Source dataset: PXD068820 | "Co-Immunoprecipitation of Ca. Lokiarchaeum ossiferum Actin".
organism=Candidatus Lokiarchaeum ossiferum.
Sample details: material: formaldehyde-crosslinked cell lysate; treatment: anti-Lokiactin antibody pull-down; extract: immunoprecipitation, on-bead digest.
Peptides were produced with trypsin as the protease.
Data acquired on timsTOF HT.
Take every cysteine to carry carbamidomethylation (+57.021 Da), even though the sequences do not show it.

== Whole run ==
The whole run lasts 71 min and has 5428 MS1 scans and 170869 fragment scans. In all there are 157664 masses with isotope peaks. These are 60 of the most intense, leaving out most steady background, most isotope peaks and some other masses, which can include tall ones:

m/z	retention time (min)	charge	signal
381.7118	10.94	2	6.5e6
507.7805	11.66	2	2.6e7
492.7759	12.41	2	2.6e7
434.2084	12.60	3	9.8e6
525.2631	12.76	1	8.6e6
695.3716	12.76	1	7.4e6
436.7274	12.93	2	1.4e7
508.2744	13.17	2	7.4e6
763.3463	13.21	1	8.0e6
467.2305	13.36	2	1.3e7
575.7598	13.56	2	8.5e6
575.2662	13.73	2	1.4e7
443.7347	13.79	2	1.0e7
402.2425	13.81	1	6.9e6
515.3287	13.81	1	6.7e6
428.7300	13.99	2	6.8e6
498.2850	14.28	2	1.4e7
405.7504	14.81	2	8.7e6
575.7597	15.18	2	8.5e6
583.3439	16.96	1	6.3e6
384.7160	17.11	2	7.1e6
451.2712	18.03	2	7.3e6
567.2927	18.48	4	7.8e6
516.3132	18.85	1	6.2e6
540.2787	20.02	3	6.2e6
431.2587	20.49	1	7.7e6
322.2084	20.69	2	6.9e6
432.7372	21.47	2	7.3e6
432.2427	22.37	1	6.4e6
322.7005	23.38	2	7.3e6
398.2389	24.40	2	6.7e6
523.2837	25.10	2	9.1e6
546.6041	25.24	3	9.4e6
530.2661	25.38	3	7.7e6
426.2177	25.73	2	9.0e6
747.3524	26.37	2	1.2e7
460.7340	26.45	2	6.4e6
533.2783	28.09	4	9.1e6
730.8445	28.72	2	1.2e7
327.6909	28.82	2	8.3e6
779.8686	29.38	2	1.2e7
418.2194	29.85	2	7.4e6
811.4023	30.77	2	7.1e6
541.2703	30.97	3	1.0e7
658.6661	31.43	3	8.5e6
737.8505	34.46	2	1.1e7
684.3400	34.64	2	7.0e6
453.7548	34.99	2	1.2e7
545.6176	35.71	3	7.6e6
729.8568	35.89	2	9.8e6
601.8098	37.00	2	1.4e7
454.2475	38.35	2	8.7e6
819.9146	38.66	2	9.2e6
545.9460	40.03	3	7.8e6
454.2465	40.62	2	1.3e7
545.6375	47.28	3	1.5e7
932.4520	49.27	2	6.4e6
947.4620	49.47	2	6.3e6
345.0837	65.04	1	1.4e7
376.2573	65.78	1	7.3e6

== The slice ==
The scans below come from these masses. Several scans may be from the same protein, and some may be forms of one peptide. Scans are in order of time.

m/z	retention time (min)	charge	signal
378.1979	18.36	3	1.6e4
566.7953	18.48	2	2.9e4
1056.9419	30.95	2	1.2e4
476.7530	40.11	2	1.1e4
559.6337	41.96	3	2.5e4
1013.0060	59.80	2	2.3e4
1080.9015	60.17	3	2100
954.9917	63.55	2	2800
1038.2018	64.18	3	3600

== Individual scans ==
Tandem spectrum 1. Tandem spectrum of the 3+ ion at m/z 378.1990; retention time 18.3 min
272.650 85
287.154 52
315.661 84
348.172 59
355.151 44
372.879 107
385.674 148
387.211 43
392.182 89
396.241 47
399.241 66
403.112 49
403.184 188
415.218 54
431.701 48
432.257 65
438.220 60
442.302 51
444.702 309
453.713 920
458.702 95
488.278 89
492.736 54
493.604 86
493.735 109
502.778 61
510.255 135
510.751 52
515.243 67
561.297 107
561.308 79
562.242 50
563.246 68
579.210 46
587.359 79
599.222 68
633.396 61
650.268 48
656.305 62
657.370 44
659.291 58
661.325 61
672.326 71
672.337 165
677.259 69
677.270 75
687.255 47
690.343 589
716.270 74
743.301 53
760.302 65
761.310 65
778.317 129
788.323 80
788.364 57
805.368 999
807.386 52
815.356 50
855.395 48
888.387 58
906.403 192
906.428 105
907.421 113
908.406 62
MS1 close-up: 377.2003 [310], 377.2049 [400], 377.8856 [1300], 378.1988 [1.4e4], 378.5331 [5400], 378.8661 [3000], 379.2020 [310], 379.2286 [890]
Match: LLTDEEREK [99%]
Source protein: Uncharacterized protein (NEF87_001361, A0ABY6HR88)
Interpreted peaks: {"805.37": "y6", "453.71": "y7^2", "690.34": "y5", "444.70": "y7-18^2", "403.18": "y6^2", "510.26": "y8^2", "561.30": "y4", "906.43": "y7", "672.33": "y5-18", "432.26": "y3"}

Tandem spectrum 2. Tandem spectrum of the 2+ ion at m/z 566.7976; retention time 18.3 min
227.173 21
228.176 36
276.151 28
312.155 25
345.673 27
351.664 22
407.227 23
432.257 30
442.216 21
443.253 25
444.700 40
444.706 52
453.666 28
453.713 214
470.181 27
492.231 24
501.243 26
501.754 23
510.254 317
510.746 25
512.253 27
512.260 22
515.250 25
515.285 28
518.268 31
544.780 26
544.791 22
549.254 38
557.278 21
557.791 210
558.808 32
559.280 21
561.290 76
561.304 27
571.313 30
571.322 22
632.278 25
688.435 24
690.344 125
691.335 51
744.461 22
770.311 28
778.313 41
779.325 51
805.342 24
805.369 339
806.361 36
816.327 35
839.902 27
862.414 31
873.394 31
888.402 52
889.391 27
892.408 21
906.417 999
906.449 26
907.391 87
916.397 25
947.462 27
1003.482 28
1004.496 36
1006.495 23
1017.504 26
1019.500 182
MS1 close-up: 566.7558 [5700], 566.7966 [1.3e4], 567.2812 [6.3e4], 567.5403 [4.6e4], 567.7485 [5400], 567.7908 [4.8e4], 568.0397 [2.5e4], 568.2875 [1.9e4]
Same neutral mass as scan 1, at another charge and at about the same time. Recurring here: scan 1's y3, y4, y5, y6, y7, y7^2 and y8^2.
Match: LLTDEEREK [99%]
Source protein: Uncharacterized protein (NEF87_001361, A0ABY6HR88)
Interpreted peaks: {"906.42": "y7", "805.37": "y6", "510.25": "y8^2", "453.71": "y7^2", "557.79": "precursor-18^2", "1019.50": "y8", "690.34": "y5", "888.40": "y7-18", "444.71": "y7-18^2", "432.26": "y3", "345.67": "y5^2", "561.30": "y4", "889.39": "y7-17", "501.24": "y8-18^2", "443.25": "b4", "227.17": "b2"}

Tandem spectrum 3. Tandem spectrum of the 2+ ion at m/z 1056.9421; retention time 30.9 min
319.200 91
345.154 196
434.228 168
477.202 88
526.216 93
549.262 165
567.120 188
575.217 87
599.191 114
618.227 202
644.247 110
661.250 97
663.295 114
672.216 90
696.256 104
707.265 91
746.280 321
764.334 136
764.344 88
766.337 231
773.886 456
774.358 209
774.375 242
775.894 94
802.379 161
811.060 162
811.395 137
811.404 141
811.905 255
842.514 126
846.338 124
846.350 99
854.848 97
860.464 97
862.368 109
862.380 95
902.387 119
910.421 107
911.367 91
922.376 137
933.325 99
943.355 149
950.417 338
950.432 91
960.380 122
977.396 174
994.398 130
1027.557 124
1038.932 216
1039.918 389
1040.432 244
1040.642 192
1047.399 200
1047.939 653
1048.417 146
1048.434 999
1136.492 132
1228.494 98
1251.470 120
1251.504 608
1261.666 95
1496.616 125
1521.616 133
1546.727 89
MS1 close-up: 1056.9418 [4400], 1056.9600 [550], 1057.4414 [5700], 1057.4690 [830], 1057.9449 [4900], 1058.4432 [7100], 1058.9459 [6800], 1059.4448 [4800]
Match: QYANDNGVDGEWTNDDATK [75%]
Interpreted peaks: {"1048.43": "precursor-17^2", "1047.94": "precursor-18^2", "1251.50": "y11", "950.42": "y8", "746.28": "b7-17", "345.15": "b3-18", "977.40": "b9", "434.23": "y4", "549.26": "y5", "1521.62": "y14", "1136.49": "y10", "960.38": "b9-17", "902.39": "y17-18^2", "663.30": "y6", "862.37": "b8", "319.20": "y3", "911.37": "y17^2", "477.20": "b4", "764.34": "y7", "575.22": "b5-17"}

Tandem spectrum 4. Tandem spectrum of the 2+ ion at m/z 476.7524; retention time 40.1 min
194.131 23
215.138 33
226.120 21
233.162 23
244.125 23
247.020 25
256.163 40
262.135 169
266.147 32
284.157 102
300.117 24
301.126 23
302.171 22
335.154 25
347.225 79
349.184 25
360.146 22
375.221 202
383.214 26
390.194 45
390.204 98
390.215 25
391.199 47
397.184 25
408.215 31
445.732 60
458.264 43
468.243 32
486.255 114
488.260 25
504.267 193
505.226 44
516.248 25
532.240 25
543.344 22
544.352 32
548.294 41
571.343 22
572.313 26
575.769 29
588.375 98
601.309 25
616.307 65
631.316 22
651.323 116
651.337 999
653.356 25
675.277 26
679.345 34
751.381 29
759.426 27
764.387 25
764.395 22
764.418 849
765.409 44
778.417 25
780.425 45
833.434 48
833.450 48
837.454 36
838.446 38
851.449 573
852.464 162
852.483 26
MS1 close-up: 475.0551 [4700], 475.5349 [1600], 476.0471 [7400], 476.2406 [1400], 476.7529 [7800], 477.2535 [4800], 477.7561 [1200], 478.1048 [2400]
Match: TSIFEIDK [99%]
Source protein: Uncharacterized protein (NEF87_001361, A0ABY6HR88)
Interpreted peaks: {"651.34": "y5", "764.42": "y6", "851.45": "y7", "375.22": "y3", "504.27": "y4", "262.14": "y2", "486.26": "y4-18", "284.16": "b3-18", "390.20": "IFE internal", "833.43": "y7-18", "505.23": "FEID internal", "468.24": "precursor-17^2", "244.13": "y2-18", "302.17": "b3"}

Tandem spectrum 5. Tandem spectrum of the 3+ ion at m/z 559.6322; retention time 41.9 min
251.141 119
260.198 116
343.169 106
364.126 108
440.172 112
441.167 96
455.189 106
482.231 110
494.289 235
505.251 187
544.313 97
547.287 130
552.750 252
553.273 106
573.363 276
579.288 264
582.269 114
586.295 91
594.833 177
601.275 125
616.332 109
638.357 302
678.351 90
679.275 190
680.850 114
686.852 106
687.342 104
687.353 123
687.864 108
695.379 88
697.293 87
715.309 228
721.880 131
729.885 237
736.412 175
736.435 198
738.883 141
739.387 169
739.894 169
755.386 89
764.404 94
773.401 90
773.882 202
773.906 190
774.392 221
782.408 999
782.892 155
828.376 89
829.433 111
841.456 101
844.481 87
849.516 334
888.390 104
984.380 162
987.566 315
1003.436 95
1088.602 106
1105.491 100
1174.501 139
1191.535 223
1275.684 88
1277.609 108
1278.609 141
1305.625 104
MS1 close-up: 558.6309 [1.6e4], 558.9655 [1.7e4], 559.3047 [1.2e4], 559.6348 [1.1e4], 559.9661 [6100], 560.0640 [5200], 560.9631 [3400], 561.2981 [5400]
Match: LSSNSTTHLYAEILK [99%]
Source protein: Uncharacterized protein (NEF87_001361, A0ABY6HR88)
Interpreted peaks: {"782.41": "y14^2", "849.52": "y7", "638.36": "y11^2", "573.36": "y5", "579.29": "b11-18^2", "729.89": "y13-18^2", "773.88": "y14-17^2", "736.44": "y6", "594.83": "y10^2", "739.89": "y13^2 M+2", "739.39": "y13^2 M+1", "738.88": "y13^2", "687.35": "y12-17^2 M+1", "260.20": "y2", "686.85": "y12-17^2", "544.31": "y9^2", "773.40": "y14-18^2", "828.38": "b8", "695.38": "y12^2", "1275.68": "y11"}

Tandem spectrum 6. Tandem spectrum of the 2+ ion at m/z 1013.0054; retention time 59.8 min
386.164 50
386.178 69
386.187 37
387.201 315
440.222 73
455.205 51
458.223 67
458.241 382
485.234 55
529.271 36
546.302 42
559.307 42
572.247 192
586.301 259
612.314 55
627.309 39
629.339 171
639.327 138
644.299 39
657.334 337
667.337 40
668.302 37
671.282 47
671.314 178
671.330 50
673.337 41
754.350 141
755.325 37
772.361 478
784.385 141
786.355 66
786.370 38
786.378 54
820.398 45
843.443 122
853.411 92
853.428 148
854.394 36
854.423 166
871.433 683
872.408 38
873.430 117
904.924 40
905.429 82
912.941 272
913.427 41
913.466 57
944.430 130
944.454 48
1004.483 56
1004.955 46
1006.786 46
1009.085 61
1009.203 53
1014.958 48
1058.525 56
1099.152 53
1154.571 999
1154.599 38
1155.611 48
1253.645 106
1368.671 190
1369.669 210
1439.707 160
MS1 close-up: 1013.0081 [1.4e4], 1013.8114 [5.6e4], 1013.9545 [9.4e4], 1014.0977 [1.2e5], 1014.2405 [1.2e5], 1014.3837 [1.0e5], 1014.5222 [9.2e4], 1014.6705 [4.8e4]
Match: SIWAQADVPISADFETFK [99%]
Source protein: Uncharacterized protein (NEF87_001361, A0ABY6HR88)
Interpreted peaks: {"1154.57": "y10", "871.43": "b8", "772.36": "b7", "458.24": "b4", "657.33": "b6", "387.20": "b3", "912.94": "y16^2", "586.30": "b5", "1369.67": "y12 M+1", "1368.67": "y12", "629.34": "a6", "1439.71": "y13", "853.43": "b8-18", "754.35": "b7-18", "784.39": "y14^2", "639.33": "b6-18", "944.43": "y8", "1253.65": "y11", "440.22": "b4-18", "1004.48": "precursor-17^2", "671.33": "y5", "386.16": "AQAD internal", "786.37": "y6", "755.33": "b7-17", "529.27": "y9^2", "854.39": "b8-17"}

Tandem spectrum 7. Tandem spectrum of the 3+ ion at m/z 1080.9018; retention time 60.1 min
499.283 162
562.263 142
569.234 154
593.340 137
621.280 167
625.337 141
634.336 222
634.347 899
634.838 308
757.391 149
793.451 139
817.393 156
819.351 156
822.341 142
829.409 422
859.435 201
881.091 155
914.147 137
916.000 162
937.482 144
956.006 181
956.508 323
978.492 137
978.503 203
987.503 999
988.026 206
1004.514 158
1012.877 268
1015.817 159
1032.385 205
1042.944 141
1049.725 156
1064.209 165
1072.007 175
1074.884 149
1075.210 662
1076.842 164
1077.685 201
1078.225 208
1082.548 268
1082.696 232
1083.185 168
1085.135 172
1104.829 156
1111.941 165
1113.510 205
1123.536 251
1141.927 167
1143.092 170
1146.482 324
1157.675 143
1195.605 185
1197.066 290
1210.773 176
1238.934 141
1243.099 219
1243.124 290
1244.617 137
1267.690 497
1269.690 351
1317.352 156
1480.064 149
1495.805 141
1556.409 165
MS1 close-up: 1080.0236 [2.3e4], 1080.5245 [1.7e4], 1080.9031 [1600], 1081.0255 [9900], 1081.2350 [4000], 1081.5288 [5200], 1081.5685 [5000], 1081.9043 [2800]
Match: KISELEDTDIVSSNTLDLPLTPLDENLQK [60%]
Source protein: Uncharacterized protein (NEF87_001361, A0ABY6HR88), if the peptide is right
Interpreted peaks: {"987.50": "b18^2", "634.35": "y11^2", "1075.21": "precursor-17^3", "1267.69": "y11", "956.51": "y8", "956.01": "y17^2", "1143.09": "b21^2", "1074.88": "precursor-18^3", "625.34": "y11-18^2", "1495.81": "y13", "978.49": "b18-18^2"}

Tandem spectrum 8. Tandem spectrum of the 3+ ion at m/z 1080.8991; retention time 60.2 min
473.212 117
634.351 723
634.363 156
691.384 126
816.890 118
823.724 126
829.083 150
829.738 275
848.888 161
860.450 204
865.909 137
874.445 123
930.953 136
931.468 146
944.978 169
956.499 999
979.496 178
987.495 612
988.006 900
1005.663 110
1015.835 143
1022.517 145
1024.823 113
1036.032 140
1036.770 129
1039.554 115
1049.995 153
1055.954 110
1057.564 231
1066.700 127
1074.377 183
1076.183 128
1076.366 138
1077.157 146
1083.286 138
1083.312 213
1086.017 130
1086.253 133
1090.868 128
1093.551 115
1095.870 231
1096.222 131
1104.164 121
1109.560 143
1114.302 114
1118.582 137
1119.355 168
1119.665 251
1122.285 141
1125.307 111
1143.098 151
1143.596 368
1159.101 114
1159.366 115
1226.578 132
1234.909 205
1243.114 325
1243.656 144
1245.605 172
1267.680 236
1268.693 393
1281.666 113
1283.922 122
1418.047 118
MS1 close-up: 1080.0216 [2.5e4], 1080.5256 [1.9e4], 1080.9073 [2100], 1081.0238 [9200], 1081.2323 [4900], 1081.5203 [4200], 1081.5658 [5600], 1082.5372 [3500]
Match: KISELEDTDIVSSNTLDLPLTPLDENLQK [90%]
Source protein: Uncharacterized protein (NEF87_001361, A0ABY6HR88)
Interpreted peaks: {"956.50": "y8", "634.35": "y11^2", "987.50": "b18^2", "1143.60": "b21^2 M+1", "1267.68": "y11", "1057.56": "y9", "1143.10": "b21^2", "1243.66": "b11", "1036.03": "b19^2", "930.95": "b17^2", "816.89": "b15^2", "1039.55": "y9-18"}

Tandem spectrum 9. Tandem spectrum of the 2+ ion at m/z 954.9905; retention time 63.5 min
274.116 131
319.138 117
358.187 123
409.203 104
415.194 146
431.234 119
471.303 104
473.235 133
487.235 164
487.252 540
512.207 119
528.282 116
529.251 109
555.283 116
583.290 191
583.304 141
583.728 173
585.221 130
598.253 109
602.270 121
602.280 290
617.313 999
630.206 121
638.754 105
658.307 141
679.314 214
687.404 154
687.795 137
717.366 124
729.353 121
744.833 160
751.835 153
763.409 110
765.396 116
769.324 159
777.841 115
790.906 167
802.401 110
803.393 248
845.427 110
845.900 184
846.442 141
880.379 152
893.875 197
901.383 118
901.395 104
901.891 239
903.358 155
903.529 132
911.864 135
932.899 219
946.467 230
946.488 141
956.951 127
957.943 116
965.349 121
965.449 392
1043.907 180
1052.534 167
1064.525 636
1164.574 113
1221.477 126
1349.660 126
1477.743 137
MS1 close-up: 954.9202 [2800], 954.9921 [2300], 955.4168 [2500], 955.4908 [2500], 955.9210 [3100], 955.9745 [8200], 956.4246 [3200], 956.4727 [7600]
Match: GNFILNSVVYSLDPENK [90%]
Source protein: Uncharacterized protein (NEF87_001361, A0ABY6HR88)
Interpreted peaks: {"617.31": "y11-17^2", "1064.53": "y9", "487.25": "y4", "965.45": "y8", "602.28": "y5", "946.47": "precursor-17^2", "415.19": "b4-17", "1477.74": "y13", "729.35": "b7-17", "319.14": "b3", "528.28": "b5-17", "802.40": "y7"}

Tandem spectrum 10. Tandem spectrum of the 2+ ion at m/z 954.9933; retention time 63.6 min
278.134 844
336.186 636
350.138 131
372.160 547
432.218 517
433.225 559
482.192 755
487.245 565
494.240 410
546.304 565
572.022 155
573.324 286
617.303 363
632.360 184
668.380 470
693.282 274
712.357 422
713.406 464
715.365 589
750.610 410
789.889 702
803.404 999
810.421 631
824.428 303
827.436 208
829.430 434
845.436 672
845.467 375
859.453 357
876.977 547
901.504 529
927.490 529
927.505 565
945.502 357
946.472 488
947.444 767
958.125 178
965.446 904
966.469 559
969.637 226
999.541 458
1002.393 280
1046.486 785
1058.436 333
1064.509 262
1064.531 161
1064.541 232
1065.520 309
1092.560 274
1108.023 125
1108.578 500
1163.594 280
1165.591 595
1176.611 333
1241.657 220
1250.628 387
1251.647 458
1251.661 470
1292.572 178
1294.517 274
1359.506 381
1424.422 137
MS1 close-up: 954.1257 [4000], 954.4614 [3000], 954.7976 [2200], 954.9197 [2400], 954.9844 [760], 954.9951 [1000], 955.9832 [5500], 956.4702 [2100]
Same precursor as scan 9 and at about the same time. The peaks in common include that scan's y4, y8 and y9.
Match: GNFILNSVVYSLDPENK [90%]
Source protein: Uncharacterized protein (NEF87_001361, A0ABY6HR88)
Interpreted peaks: {"965.45": "y8", "947.44": "y8-18", "715.37": "y6", "487.25": "y4", "927.49": "b9-17", "432.22": "b4", "946.47": "precursor-17^2", "1250.63": "y11", "845.47": "b8", "617.30": "y11-17^2", "1176.61": "b11-18", "1163.59": "y10", "827.44": "b8-18", "1064.53": "y9"}

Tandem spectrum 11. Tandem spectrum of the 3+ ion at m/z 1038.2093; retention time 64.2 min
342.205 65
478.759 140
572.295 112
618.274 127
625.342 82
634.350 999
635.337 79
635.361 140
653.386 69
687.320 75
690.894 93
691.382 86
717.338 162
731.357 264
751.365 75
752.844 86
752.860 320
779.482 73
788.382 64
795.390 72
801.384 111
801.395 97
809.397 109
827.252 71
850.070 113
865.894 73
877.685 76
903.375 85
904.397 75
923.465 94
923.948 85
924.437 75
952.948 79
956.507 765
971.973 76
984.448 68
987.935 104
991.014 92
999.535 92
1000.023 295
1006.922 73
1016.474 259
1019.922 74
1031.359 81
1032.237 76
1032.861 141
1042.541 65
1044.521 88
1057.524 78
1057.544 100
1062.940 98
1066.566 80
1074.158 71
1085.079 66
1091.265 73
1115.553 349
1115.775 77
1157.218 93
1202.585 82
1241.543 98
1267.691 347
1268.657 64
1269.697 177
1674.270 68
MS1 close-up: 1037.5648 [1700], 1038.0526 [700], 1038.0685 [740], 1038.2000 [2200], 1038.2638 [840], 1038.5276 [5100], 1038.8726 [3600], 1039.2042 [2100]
Compared with scan 8, the neutral mass is about 128.07 Da lighter. Recurring here: scan 8's y8, y9, y11 and y11^2.
Match: ISELEDTDIVSSNTLDLPLTPLDENLQK [90%]
Source protein: Uncharacterized protein (NEF87_001361, A0ABY6HR88)
Interpreted peaks: {"634.35": "y11^2", "956.51": "y8", "1115.55": "b10", "1267.69": "y11", "1016.47": "b9", "478.76": "y8^2", "572.30": "b5", "1057.54": "y9", "690.89": "y12^2", "999.54": "y18^2", "991.01": "y18-17^2", "1202.59": "b11", "625.34": "y11-18^2", "687.32": "b6", "342.21": "LDL internal", "788.38": "b7"}

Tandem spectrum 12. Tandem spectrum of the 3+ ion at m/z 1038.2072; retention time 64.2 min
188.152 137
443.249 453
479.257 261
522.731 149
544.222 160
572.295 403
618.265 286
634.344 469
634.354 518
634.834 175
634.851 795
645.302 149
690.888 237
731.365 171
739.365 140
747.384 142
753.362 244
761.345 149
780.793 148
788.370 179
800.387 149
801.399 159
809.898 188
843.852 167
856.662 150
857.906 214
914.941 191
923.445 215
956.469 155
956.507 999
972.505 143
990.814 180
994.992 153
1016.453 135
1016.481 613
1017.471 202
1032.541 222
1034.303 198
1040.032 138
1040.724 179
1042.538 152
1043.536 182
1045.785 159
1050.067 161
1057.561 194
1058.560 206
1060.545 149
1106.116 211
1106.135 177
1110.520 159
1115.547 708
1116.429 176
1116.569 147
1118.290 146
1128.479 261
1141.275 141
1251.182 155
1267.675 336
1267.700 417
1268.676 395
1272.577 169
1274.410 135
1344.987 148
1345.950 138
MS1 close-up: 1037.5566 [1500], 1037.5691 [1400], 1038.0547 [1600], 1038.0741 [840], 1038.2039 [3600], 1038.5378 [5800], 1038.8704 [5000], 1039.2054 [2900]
The same precursor as scan 11 and at about the same time. The peaks in common include scan 11's b7, b9, b10, y8, y9, y11, y11^2 and y12^2.
Match: ISELEDTDIVSSNTLDLPLTPLDENLQK [90%]
Source protein: Uncharacterized protein (NEF87_001361, A0ABY6HR88)
Interpreted peaks: {"956.51": "y8", "1115.55": "b10", "1016.48": "b9", "634.34": "y11^2", "443.25": "b4", "1267.70": "y11", "572.30": "b5", "690.89": "y12^2", "1032.54": "precursor-17^3", "1058.56": "y9 M+1", "1057.56": "y9", "788.37": "b7", "1040.03": "y19-18^2"}

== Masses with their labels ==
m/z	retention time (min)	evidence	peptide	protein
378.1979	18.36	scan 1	LLTDEEREK	Uncharacterized protein (A0ABY6HR88)
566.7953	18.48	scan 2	LLTDEEREK	Uncharacterized protein (A0ABY6HR88)
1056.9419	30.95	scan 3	QYANDNGVDGEWTNDDATK (uncertain)	-
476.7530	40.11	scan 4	TSIFEIDK	Uncharacterized protein (A0ABY6HR88)
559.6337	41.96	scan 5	LSSNSTTHLYAEILK	Uncharacterized protein (A0ABY6HR88)
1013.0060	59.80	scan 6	SIWAQADVPISADFETFK	Uncharacterized protein (A0ABY6HR88)
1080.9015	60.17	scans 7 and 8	KISELEDTDIVSSNTLDLPLTPLDENLQK	Uncharacterized protein (A0ABY6HR88)
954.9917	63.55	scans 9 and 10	GNFILNSVVYSLDPENK	Uncharacterized protein (A0ABY6HR88)
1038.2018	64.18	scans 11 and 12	ISELEDTDIVSSNTLDLPLTPLDENLQK	Uncharacterized protein (A0ABY6HR88)

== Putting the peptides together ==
- Scans 1, 2, 4, 5, 6, 8, 9, 10, 11 and 12: 7 peptides of Uncharacterized protein (NEF87_001361, A0ABY6HR88). These scans cover residues 94-131 and 186-243 of its 286 residues. Scan 7 may belong here too.